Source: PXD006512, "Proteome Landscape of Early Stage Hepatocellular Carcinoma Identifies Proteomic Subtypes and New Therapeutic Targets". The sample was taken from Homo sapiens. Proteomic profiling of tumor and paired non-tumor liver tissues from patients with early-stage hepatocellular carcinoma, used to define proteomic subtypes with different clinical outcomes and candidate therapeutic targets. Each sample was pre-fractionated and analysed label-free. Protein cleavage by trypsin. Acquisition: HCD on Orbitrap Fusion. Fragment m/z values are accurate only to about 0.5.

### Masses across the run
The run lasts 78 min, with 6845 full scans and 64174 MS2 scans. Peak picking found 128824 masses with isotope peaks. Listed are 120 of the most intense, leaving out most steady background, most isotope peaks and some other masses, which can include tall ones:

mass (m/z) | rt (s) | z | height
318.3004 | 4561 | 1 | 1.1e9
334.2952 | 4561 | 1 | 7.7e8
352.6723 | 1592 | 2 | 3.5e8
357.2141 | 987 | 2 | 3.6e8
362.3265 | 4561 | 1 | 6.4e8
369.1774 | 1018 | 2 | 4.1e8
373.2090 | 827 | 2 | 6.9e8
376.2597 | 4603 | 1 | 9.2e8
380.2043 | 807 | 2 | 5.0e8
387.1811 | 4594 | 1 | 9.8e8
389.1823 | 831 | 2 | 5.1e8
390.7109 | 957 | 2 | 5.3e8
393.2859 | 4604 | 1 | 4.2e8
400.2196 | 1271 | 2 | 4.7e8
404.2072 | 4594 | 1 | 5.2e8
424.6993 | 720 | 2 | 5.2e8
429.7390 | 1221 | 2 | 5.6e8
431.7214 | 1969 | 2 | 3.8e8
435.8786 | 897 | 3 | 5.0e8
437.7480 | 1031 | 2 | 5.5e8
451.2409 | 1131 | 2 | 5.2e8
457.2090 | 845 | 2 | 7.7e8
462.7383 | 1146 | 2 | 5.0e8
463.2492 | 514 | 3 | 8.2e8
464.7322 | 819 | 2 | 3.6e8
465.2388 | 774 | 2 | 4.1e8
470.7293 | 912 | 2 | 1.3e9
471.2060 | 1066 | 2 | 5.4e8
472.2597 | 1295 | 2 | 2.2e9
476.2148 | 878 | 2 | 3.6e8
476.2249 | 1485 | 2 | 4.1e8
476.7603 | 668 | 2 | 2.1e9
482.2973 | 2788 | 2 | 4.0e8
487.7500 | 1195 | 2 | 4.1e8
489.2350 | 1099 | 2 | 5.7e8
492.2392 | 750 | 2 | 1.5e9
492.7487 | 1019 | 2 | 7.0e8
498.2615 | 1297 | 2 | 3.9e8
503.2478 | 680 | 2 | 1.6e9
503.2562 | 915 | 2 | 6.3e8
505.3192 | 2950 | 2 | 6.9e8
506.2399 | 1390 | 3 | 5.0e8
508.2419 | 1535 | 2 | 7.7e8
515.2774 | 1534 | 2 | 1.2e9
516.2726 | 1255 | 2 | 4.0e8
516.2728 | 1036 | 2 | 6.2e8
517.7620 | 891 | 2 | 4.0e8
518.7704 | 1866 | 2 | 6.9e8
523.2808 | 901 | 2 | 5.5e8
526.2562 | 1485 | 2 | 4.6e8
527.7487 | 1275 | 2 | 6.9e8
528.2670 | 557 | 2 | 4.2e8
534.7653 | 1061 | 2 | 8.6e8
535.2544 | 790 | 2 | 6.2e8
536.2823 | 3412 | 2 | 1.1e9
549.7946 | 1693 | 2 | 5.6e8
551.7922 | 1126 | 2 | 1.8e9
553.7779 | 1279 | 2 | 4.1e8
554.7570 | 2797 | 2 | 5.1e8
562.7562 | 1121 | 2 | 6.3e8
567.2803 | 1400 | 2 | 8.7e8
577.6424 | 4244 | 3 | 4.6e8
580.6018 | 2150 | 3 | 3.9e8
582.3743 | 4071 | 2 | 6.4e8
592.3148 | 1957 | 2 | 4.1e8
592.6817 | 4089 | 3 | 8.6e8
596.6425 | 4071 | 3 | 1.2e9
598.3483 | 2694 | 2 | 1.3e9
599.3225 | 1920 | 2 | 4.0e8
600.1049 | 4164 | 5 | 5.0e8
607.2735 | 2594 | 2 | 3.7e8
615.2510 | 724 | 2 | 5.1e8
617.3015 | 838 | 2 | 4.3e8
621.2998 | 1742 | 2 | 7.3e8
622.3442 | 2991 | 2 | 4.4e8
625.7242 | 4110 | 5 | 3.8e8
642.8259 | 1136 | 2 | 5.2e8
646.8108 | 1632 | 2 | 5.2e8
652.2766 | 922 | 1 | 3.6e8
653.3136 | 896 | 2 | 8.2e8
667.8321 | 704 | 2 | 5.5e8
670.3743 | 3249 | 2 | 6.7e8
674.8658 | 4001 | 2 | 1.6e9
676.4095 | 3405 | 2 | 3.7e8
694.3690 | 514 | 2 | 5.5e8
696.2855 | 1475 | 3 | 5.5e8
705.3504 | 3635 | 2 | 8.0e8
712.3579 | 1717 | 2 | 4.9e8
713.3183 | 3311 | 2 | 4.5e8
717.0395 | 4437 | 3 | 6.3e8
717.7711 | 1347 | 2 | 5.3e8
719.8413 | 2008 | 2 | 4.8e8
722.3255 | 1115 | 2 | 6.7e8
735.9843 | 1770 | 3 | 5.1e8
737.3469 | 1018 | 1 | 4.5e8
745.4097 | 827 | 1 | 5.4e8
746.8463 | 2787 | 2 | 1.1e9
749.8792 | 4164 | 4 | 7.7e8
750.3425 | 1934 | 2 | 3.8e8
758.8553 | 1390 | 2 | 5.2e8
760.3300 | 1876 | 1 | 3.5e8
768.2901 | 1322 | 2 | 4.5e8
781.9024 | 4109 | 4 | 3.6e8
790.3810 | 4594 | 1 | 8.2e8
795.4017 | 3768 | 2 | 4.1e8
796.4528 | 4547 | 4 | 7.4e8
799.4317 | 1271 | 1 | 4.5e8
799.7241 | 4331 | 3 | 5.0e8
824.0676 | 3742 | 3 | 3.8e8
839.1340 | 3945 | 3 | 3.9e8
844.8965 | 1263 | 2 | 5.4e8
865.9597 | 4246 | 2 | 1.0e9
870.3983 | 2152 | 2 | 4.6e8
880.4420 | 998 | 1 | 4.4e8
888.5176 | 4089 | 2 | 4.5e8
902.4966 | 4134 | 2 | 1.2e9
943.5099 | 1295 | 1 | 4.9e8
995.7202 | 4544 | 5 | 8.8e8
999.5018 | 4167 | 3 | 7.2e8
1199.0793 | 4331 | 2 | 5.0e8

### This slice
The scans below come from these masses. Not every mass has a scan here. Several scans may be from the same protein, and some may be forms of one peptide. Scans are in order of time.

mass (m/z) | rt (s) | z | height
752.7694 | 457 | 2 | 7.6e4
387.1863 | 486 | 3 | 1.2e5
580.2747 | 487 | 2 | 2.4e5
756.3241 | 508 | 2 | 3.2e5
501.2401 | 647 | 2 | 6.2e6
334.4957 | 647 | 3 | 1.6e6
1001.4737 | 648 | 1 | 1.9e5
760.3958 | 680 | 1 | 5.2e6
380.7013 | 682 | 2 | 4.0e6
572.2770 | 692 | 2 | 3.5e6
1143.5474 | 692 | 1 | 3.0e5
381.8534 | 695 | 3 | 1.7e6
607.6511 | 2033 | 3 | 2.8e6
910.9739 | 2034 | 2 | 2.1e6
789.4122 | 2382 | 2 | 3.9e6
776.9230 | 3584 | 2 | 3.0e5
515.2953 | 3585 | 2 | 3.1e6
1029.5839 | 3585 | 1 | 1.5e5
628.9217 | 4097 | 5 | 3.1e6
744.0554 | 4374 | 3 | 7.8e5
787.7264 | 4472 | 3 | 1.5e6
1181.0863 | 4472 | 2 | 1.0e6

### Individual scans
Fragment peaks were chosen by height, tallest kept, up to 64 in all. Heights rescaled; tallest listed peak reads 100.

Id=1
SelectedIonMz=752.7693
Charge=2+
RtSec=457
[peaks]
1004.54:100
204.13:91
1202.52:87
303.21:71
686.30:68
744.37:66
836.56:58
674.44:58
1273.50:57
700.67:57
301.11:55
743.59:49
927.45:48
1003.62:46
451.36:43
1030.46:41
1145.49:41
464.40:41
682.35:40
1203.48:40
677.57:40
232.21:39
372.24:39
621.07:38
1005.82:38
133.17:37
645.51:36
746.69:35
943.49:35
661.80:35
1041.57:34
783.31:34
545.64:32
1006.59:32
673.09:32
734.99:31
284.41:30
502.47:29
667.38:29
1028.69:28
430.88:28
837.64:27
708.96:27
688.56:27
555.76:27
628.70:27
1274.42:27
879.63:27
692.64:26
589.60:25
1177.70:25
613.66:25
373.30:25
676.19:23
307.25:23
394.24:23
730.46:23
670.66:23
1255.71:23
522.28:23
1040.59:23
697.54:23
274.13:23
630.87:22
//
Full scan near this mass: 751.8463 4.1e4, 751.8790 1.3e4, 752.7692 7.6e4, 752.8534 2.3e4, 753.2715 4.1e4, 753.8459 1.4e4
Top candidate: C[Carbamidomethyl]AAGDSC[Carbamidomethyl]TC[Carbamidomethyl]AGSC[Carbamidomethyl]K (confidence 0.99)
Protein: Metallothionein-2 (MT2A, P02795)
Interpreted peaks:
- a2, 204.13
- y11, 1202.52
- b3, 303.21
- y12, 1273.50
- prec-H2O²⁺, 743.59
- y4, 451.36
- y9, 1030.46
- y10, 1145.49
- y6, 682.35
- y11 M+1, 1203.48
- b2, 232.21
- a1, 133.17
- y8, 943.49
- y7, 783.31
- y13²⁺, 673.09
- y12 M+1, 1274.42
- y2, 307.25
- y3, 394.24
- y5, 522.28

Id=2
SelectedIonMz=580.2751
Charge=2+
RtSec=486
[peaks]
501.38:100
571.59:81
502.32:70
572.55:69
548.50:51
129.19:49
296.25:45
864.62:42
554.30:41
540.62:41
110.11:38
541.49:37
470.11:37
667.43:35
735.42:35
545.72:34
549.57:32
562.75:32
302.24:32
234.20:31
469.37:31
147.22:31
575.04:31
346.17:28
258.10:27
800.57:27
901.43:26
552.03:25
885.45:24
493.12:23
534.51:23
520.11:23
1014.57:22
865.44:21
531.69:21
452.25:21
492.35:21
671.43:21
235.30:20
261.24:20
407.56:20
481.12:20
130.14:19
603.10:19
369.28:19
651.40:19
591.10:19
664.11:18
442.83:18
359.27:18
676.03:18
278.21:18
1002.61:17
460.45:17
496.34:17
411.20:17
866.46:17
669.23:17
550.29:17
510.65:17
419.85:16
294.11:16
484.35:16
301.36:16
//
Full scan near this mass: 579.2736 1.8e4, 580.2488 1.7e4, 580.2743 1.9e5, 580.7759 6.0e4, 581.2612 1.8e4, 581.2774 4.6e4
Top candidate: GTHEELM[Oxidation]AQK (confidence 0.99)
Protein: Bile salt export pump (ABCB11, O95342)
Interpreted peaks:
- y8²⁺, 501.38
- prec-H2O²⁺, 571.59
- y1-H2O, 129.19
- b3, 296.25
- y7, 864.62
- b5, 554.30
- Imm-H, 110.11
- b6, 667.43
- y6, 735.42
- y1, 147.22
- y3, 346.17
- y9²⁺, 552.03
- b8, 885.45
- y7 M+1, 865.44
- b3-H2O, 278.21

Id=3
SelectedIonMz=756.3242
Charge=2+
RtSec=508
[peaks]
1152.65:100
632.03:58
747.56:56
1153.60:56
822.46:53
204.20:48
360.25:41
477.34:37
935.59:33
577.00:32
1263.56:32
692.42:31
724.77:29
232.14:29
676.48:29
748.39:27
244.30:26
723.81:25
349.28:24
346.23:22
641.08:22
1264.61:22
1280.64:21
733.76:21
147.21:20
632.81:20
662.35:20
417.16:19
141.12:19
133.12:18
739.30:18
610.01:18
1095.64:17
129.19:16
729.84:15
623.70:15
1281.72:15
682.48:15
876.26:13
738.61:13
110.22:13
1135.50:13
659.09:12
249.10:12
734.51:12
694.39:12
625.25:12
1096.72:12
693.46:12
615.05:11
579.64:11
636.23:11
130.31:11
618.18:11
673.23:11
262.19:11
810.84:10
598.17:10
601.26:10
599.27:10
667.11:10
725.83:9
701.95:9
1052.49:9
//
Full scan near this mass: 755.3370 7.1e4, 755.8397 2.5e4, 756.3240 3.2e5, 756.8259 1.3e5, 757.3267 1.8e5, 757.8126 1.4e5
Top candidate: C[Carbamidomethyl]AQGC[Carbamidomethyl]IC[Carbamidomethyl]K[Carbamidomethyl]GASDK (confidence 0.75)
Protein: Metallothionein-2 (MT2A, P02795), if the peptide is right
Interpreted peaks:
- y10, 1152.65
- y11-H2O²⁺, 632.03
- prec-H2O²⁺, 747.56
- y10 M+1, 1153.60
- y7, 822.46
- a2, 204.20
- b3, 360.25
- y5, 477.34
- y8, 935.59
- y10²⁺, 577.00
- b2, 232.14
- y12²⁺, 676.48
- y3, 349.28
- y11²⁺, 641.08
- y11, 1280.64
- y1, 147.21
- y6, 662.35
- b4, 417.16
- a1, 133.12
- y9, 1095.64
- y1-H2O, 129.19
- y11 M+1, 1281.72
- y9 M+1, 1096.72
- y2, 262.19

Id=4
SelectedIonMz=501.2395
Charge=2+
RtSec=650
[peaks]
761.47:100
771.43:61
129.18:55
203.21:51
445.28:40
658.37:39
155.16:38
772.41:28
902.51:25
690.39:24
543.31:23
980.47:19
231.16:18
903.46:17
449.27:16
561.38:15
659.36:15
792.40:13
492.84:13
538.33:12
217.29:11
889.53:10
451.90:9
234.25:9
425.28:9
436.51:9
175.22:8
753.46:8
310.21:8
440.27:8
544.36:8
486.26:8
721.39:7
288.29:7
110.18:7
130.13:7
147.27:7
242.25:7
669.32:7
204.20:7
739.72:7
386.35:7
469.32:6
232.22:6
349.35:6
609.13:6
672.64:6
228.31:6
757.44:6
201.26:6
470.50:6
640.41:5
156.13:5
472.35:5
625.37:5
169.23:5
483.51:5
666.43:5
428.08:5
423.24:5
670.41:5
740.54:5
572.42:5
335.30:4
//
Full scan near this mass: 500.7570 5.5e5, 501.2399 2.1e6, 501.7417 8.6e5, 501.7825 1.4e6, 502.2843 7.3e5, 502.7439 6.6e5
Top candidate: VMIDGHDSK (confidence 0.99)
Protein: Bile salt export pump (ABCB11, O95342)
Interpreted peaks:
- y7, 771.43
- y1-H2O, 129.18
- a2, 203.21
- y6, 658.37
- y7 M+1, 772.41
- y8, 902.51
- y5, 543.31
- b2, 231.16
- y8 M+1, 903.46
- y6 M+1, 659.36
- y8²⁺, 451.90
- y2, 234.25
- y7-H2O, 753.46
- y5 M+1, 544.36
- y4, 486.26
- Imm-H, 110.18
- y1, 147.27
- y7²⁺, 386.35
- y4-NH3, 469.32
- y3, 349.35
- y6-H2O, 640.41
- a6, 625.37

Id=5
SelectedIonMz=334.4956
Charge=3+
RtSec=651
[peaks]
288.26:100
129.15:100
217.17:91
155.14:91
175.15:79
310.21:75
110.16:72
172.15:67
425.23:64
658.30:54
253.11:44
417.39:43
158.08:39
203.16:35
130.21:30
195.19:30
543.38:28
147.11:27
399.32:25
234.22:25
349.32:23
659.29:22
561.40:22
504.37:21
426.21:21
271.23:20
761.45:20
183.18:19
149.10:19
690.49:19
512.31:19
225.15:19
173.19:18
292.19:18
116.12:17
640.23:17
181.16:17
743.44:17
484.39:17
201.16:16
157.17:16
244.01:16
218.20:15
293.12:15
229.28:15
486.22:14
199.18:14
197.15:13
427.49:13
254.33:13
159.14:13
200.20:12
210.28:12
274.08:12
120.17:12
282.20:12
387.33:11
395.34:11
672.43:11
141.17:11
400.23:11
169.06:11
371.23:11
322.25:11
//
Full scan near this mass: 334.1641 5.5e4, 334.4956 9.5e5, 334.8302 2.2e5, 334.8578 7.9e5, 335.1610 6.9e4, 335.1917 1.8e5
Same neutral mass as scan 4, in a different charge state and at about the same time. The peaks in common include that scan's y1, y2, y3, y4, y5 and y6.
Top candidate: VMIDGHDSK (confidence 0.99)
Protein: Bile salt export pump (ABCB11, O95342)
Interpreted peaks:
- y1-H2O, 129.15
- y3²⁺, 175.15
- Imm-H, 110.16
- y6, 658.30
- a2, 203.16
- y5, 543.38
- y1, 147.11
- y2, 234.22
- y3, 349.32
- y6 M+1, 659.29
- y4²⁺, 244.01
- y4, 486.22

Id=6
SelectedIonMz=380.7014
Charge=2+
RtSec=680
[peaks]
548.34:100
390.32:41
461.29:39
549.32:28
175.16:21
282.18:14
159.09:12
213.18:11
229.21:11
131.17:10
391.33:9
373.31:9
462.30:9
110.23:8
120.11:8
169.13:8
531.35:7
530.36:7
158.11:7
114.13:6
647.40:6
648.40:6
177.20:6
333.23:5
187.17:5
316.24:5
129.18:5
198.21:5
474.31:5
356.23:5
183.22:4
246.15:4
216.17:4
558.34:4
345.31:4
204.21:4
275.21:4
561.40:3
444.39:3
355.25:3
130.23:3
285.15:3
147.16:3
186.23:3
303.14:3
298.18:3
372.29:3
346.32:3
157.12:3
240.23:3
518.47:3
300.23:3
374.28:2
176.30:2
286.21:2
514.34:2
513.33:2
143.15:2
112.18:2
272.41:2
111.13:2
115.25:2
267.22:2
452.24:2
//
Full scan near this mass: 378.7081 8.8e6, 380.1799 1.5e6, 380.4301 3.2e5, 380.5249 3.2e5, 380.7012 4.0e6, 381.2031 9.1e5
Top candidate: [Acetyl]-AVSAGSAR (confidence 0.99)
Protein: Vitamin K-dependent gamma-carboxylase (GGCX, P38435)
Interpreted peaks:
- y6, 548.34
- y4, 390.32
- y5, 461.29
- y6 M+1, 549.32
- y1, 175.16
- b3-H2O, 282.18
- b2, 213.18
- y2-NH3, 229.21
- y4 M+1, 391.33
- y4-NH3, 373.31
- y5 M+1, 462.30
- y6-NH3, 531.35
- y6-H2O, 530.36
- y1-NH3, 158.11
- b1, 114.13
- y7, 647.40
- y3, 333.23
- y3-NH3, 316.24
- y2, 246.15
- y1-H2O, 157.12
- b3, 300.23
- y4-NH3 M+1, 374.28

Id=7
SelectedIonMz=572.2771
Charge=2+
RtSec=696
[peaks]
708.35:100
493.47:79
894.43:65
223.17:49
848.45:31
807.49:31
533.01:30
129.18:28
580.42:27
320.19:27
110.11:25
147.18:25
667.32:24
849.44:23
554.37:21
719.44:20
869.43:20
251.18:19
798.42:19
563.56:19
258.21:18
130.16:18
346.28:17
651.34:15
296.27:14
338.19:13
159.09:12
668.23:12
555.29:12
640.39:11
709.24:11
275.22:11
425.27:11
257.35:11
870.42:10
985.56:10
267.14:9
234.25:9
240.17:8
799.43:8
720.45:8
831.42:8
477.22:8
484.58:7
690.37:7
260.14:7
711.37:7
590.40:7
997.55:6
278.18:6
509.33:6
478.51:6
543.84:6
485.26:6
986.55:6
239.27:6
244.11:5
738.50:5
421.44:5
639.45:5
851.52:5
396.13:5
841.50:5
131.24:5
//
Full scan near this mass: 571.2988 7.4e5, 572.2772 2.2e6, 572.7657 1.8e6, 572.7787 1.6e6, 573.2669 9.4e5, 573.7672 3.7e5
Relative to scan 2, the neutral mass is about 16.00 Da lighter. The peaks in common include that scan's b3, b5, b6, y1 and y3. Shifted by that mass, divided by the ion's charge: that scan's b8 to 869.43, y6 to 719.44, y7 to 848.45, y8²⁺ to 493.47, y9²⁺ to 543.84.
Top candidate: GTHEELMAQK (confidence 0.99)
Protein: Bile salt export pump (ABCB11, O95342)
Interpreted peaks:
- y8²⁺, 493.47
- y7, 848.45
- y1-H2O, 129.18
- Imm-H, 110.11
- y1, 147.18
- b6, 667.32
- b5, 554.37
- y6, 719.44
- b8, 869.43
- b7, 798.42
- prec-H2O²⁺, 563.56
- y2-NH3, 258.21
- y3, 346.28
- b3, 296.27
- b2, 159.09
- b6 M+1, 668.23
- y2, 275.22
- b4, 425.27
- b8 M+1, 870.42
- y8, 985.56
- b7 M+1, 799.43
- y6 M+1, 720.45
- y7-NH3, 831.42
- y4, 477.22
- y5, 590.40
- b9, 997.55
- b3-H2O, 278.18
- y9²⁺, 543.84
- y8 M+1, 986.55
- a6, 639.45
- b8-H2O, 851.52
- a8, 841.50

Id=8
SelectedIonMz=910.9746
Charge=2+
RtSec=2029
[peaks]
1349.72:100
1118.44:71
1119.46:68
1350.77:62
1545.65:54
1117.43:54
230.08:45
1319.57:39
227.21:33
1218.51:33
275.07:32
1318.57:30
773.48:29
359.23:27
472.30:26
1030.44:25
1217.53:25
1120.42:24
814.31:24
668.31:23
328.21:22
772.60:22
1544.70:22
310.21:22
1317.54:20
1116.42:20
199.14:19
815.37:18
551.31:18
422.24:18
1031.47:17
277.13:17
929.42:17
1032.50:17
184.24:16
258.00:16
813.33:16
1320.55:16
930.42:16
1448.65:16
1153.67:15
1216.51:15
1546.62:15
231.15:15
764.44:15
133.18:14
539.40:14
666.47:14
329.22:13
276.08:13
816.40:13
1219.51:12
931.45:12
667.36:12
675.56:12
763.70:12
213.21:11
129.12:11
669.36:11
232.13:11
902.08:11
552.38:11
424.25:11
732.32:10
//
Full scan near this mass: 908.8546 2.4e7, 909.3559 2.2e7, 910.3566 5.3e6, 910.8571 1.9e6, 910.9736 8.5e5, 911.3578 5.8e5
Top candidate: DKDIPVQEEVEPAPVR (confidence 0.90)
Protein: Bile salt export pump (ABCB11, O95342)
Interpreted peaks:
- y12, 1349.72
- y12 M+1, 1350.77
- b2-NH3, 227.21
- b3, 359.23
- b4, 472.30
- y6 or b6, 668.31
- b5-H2O, 551.31
- y10 or b10, 1153.67
- y5, 539.40
- y12²⁺, 675.56
- prec-H2O²⁺, 902.08
- y4-H2O, 424.25

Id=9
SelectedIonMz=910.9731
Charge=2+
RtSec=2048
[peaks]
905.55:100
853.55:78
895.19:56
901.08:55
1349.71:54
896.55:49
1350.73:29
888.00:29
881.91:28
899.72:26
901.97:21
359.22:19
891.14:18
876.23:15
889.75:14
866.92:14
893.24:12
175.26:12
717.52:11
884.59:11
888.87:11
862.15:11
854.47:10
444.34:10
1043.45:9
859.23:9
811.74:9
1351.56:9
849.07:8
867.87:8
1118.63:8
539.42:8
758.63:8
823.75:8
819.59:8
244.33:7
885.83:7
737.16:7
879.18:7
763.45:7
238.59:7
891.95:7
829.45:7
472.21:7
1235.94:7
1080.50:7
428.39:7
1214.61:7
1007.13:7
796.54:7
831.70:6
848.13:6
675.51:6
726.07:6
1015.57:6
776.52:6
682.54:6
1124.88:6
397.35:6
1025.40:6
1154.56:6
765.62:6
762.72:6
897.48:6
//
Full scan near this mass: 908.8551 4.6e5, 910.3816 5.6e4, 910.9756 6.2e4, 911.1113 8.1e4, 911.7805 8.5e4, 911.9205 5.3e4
The same precursor as scan 8 and at about the same time. The peaks in common include that scan's b3, b4, y5, y12 and y12²⁺.
Top candidate: DKDIPVQEEVEPAPVR (confidence 0.99)
Protein: Bile salt export pump (ABCB11, O95342)
Interpreted peaks:
- y15²⁺, 853.55
- y12, 1349.71
- y8, 896.55
- y12 M+1, 1350.73
- b3, 359.22
- y1, 175.26
- a4, 444.34
- y5, 539.42
- b2, 244.33
- b4, 472.21
- b7, 796.54
- y12²⁺, 675.51
- y9, 1025.40

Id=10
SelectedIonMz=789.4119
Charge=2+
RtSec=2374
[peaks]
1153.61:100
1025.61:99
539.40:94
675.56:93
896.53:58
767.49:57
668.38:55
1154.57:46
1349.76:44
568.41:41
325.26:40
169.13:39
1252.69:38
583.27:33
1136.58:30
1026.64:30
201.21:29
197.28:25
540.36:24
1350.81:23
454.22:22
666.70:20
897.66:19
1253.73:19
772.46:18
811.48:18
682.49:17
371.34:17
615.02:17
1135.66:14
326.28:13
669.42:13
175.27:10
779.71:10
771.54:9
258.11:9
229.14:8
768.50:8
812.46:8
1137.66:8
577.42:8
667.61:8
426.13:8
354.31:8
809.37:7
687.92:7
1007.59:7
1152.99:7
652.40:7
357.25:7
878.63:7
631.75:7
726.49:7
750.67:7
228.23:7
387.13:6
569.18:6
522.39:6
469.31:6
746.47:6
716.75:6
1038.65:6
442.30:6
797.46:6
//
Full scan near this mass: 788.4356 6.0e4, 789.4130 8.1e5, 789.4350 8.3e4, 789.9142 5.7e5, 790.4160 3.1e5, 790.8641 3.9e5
Against scan 9, this peptide measures about 243.12 Da lighter. The peaks in common include scan 9's y1, y5, y8, y9, y12 and y12²⁺. Moved by the same mass: that scan's b4 to 229.14 (b2 here).
Top candidate: DIPVQEEVEPAPVR (confidence 0.99)
Protein: Bile salt export pump (ABCB11, O95342)
Interpreted peaks:
- y10, 1153.61
- y9, 1025.61
- y5, 539.40
- y12²⁺, 675.56
- y8, 896.53
- y7, 767.49
- y6, 668.38
- y10 M+1, 1154.57
- y12, 1349.76
- y11, 1252.69
- b10, 1136.58
- y9 M+1, 1026.64
- a2, 201.21
- y5 M+1, 540.36
- y12 M+1, 1350.81
- y8 M+1, 897.66
- y11 M+1, 1253.73
- b7, 811.48
- b6, 682.49
- y3, 371.34
- y10-H2O, 1135.66
- y6 M+1, 669.42
- y1, 175.27
- b2, 229.14
- y7 M+1, 768.50
- b7 M+1, 812.46
- b10 M+1, 1137.66
- y10²⁺, 577.42
- y3-NH3, 354.31
- y9-H2O, 1007.59
- y8-H2O, 878.63
- y5-NH3, 522.39
- y4, 442.30

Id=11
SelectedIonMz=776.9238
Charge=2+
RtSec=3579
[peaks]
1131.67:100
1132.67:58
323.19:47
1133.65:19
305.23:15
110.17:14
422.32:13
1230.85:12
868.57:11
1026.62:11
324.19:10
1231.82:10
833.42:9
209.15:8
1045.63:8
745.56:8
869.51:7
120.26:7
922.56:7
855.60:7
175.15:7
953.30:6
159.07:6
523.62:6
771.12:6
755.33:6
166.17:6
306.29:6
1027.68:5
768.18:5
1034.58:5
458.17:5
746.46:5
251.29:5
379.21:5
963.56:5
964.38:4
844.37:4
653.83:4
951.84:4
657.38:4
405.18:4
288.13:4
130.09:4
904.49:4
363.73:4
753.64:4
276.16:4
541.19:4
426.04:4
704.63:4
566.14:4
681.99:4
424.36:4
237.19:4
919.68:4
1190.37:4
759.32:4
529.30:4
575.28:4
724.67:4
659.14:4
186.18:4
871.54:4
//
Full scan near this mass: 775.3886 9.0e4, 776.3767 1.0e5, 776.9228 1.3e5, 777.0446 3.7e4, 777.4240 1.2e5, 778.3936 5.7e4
Top candidate: NAHVPLWNYAVLR (confidence 0.99)
Protein: Vitamin K-dependent gamma-carboxylase (GGCX, P38435)
Interpreted peaks:
- y9, 1131.67
- y9 M+1, 1132.67
- b3, 323.19
- b3-H2O, 305.23
- Imm-H, 110.17
- b4, 422.32
- y10, 1230.85
- y10 M+1, 1231.82
- y1, 175.15
- Imm-W, 159.07
- y8, 1034.58
- b4-NH3, 405.18
- y2, 288.13
- b2, 186.18

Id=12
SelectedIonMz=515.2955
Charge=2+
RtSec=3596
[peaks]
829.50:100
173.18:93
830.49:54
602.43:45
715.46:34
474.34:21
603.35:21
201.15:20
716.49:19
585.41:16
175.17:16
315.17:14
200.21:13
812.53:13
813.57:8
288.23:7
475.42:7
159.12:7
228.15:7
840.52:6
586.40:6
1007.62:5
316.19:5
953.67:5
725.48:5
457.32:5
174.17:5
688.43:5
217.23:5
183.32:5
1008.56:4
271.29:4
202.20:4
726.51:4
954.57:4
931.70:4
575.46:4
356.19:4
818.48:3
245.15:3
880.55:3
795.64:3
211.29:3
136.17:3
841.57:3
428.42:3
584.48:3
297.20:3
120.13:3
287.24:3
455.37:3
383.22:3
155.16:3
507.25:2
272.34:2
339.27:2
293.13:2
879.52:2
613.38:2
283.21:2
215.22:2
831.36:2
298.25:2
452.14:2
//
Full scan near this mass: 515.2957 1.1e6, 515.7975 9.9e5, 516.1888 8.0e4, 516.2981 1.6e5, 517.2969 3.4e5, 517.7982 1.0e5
Top candidate: SLNIQWLR (confidence 0.99)
Protein: Bile salt export pump (ABCB11, O95342)
Interpreted peaks:
- y6, 829.50
- a2, 173.18
- y6 M+1, 830.49
- y4, 602.43
- y5, 715.46
- y3, 474.34
- y4 M+1, 603.35
- b2, 201.15
- y5 M+1, 716.49
- y4-NH3, 585.41
- y1, 175.17
- b3, 315.17
- y6-NH3, 812.53
- y6-NH3 M+1, 813.57
- y2, 288.23
- y3 M+1, 475.42
- Imm-W, 159.12
- y4-NH3 M+1, 586.40
- b6-NH3, 725.48
- y3-NH3, 457.32
- y2-NH3, 271.29
- b4, 428.42
- b3-H2O, 297.20
- a3, 287.24

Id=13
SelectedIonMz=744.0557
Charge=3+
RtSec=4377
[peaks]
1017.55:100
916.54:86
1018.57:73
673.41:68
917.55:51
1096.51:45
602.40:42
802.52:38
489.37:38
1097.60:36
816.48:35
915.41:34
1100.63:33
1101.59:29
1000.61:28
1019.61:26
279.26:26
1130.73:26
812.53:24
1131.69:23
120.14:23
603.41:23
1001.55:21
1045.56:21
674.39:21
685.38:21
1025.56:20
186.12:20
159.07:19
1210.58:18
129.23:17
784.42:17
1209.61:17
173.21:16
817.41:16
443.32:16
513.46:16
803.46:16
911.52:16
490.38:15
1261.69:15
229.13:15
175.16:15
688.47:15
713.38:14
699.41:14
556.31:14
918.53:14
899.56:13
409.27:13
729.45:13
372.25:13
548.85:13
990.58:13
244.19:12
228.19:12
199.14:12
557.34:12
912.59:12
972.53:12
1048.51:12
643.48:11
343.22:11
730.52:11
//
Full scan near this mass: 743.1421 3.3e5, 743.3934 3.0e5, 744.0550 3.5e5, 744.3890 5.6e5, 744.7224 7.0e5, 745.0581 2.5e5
Top candidate: DKQALEMVGQITNEALSNIR (confidence 0.99)
Protein: Bile salt export pump (ABCB11, O95342)
Interpreted peaks:
- y9, 1017.55
- y8, 916.54
- y9 M+1, 1018.57
- y6, 673.41
- y8 M+1, 917.55
- y5, 602.40
- y7, 802.52
- y4, 489.37
- b7, 816.48
- b17²⁺ or b8, 915.41
- b10, 1100.63
- b10 M+1, 1101.59
- y9-NH3, 1000.61
- y10, 1130.73
- y10 M+1, 1131.69
- y9-NH3 M+1, 1001.55
- y6 M+1, 674.39
- b6, 685.38
- b7 M+1, 817.41
- b4, 443.32
- y7 M+1, 803.46
- y4 M+1, 490.38
- y1, 175.16
- b5, 556.31
- y8-NH3, 899.56
- b3, 372.25
- b2, 244.19
- b9, 972.53
- b6²⁺, 343.22

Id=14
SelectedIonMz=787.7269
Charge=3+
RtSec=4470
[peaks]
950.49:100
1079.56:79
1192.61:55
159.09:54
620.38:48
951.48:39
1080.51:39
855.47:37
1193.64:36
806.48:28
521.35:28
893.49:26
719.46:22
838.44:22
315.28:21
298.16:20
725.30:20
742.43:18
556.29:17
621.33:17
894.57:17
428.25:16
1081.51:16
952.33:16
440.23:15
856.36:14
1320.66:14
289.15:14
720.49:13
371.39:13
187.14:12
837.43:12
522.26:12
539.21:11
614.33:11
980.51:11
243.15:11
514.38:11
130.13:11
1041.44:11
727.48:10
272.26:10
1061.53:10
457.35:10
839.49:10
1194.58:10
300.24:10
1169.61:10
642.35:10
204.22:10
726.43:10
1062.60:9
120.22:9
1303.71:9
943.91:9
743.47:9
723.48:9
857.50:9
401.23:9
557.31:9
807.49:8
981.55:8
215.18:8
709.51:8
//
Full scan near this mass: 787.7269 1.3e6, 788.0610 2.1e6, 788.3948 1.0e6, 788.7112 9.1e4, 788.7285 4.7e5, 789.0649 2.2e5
Top candidate: QNVDVWLWQLEGSSVVTMGGR (confidence 0.99)
Protein: 3-hydroxyanthranilate 3,4-dioxygenase (HAAO, P46952)
Interpreted peaks:
- y10, 950.49
- y11, 1079.56
- y12, 1192.61
- Imm-W, 159.09
- y6, 620.38
- y10 M+1, 951.48
- y11 M+1, 1080.51
- b7, 855.47
- y12 M+1, 1193.64
- y8, 806.48
- y5, 521.35
- y9, 893.49
- y7, 719.46
- b7-NH3, 838.44
- b6, 742.43
- b5, 556.29
- y6 M+1, 621.33
- y9 M+1, 894.57
- b4-NH3, 440.23
- b7 M+1, 856.36
- y13, 1320.66
- y3, 289.15
- y7 M+1, 720.49
- b7-H2O, 837.43
- y5 M+1, 522.26
- b2, 243.15
- b8, 1041.44
- y11-H2O, 1061.53
- b4, 457.35
- b7-NH3 M+1, 839.49
- b9, 1169.61
- y13-NH3, 1303.71
- b6 M+1, 743.47
- y8 M+1, 807.49
- a2 or y2-NH3, 215.18

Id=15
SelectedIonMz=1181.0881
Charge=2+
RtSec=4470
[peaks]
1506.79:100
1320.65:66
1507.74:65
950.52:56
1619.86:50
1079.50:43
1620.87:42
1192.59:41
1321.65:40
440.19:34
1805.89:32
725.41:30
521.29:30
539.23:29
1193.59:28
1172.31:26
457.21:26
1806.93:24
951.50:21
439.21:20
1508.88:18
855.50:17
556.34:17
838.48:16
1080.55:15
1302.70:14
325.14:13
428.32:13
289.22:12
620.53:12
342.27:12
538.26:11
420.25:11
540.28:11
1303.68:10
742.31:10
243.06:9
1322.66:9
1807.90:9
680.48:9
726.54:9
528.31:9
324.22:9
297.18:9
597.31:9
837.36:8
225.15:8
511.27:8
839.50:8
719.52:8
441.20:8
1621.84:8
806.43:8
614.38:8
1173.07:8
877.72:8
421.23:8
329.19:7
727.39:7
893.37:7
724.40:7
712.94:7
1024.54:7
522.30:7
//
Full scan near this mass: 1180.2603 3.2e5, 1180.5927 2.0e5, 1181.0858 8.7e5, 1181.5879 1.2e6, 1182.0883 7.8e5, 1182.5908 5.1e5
The same neutral mass as scan 14, at another charge and at about the same time. Shared peaks include scan 14's y6, y7, y8, y9, y10, y11, y12 and y13.
Top candidate: QNVDVWLWQLEGSSVVTMGGR (confidence 0.99)
Protein: 3-hydroxyanthranilate 3,4-dioxygenase (HAAO, P46952)
Interpreted peaks:
- y14, 1506.79
- y13, 1320.65
- y14 M+1, 1507.74
- y10, 950.52
- y15, 1619.86
- y11, 1079.50
- y15 M+1, 1620.87
- y12, 1192.59
- y13 M+1, 1321.65
- b4-NH3, 440.19
- y16, 1805.89
- b6-NH3, 725.41
- y5, 521.29
- b5-NH3, 539.23
- y12 M+1, 1193.59
- prec-H2O²⁺, 1172.31
- b4, 457.21
- y16 M+1, 1806.93
- y10 M+1, 951.50
- b4-H2O, 439.21
- b7, 855.50
- b5, 556.34
- b7-NH3, 838.48
- y11 M+1, 1080.55
- y13-H2O, 1302.70
- b3-NH3, 325.14
- y3, 289.22
- y6, 620.53
- b3, 342.27
- b5-H2O, 538.26
- y4, 420.25
- b5-NH3 M+1, 540.28
- b6, 742.31
- b2, 243.06
- b6-NH3 M+1, 726.54
- a5, 528.31
- b3-H2O, 324.22
- b7-H2O, 837.36
- b2-H2O, 225.15
- b7-NH3 M+1, 839.50
- y7, 719.52
- b4-NH3 M+1, 441.20
- y8, 806.43
- y9, 893.37
- b6-H2O, 724.40
- b8-NH3, 1024.54
- y5 M+1, 522.30

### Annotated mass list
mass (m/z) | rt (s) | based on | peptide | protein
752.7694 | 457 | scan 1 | C[Carbamidomethyl]AAGDSC[Carbamidomethyl]TC[Carbamidomethyl]AGSC[Carbamidomethyl]K | MT2A
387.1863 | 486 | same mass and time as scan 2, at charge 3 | GTHEELM[Oxidation]AQK | ABCB11
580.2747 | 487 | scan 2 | GTHEELM[Oxidation]AQK | ABCB11
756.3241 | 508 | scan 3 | C[Carbamidomethyl]AQGC[Carbamidomethyl]IC[Carbamidomethyl]K[Carbamidomethyl]GASDK (uncertain) | MT2A, if the peptide is right
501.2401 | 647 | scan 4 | VMIDGHDSK | ABCB11
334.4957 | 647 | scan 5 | VMIDGHDSK | ABCB11
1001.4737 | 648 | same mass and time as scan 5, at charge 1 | VMIDGHDSK | ABCB11
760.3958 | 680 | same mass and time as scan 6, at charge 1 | [Acetyl]-AVSAGSAR | GGCX
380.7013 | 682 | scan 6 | [Acetyl]-AVSAGSAR | GGCX
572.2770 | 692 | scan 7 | GTHEELMAQK | ABCB11
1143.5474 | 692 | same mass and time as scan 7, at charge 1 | GTHEELMAQK | ABCB11
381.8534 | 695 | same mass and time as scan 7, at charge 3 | GTHEELMAQK | ABCB11
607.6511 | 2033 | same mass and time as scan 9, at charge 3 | DKDIPVQEEVEPAPVR | ABCB11
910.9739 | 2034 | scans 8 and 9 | DKDIPVQEEVEPAPVR | ABCB11
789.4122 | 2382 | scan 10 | DIPVQEEVEPAPVR | ABCB11
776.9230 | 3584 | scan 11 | NAHVPLWNYAVLR | GGCX
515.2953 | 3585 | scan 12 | SLNIQWLR | ABCB11
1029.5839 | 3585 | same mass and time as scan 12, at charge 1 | SLNIQWLR | ABCB11
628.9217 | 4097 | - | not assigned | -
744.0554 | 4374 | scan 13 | DKQALEMVGQITNEALSNIR | ABCB11
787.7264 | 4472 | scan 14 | QNVDVWLWQLEGSSVVTMGGR | HAAO
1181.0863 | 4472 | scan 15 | QNVDVWLWQLEGSSVVTMGGR | HAAO

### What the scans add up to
- Scans 2, 4, 5, 7, 8, 9, 10, 12 and 13: 6 peptides of Bile salt export pump (ABCB11, O95342). These scans cover residues 488-495, 727-742, 929-948, 1137-1145 and 1298-1307 of its 1321 residues.
- Scans 6 and 11: 2 peptides of Vitamin K-dependent gamma-carboxylase (GGCX, P38435). These scans cover residues 2-9 and 192-204 of its 758 residues.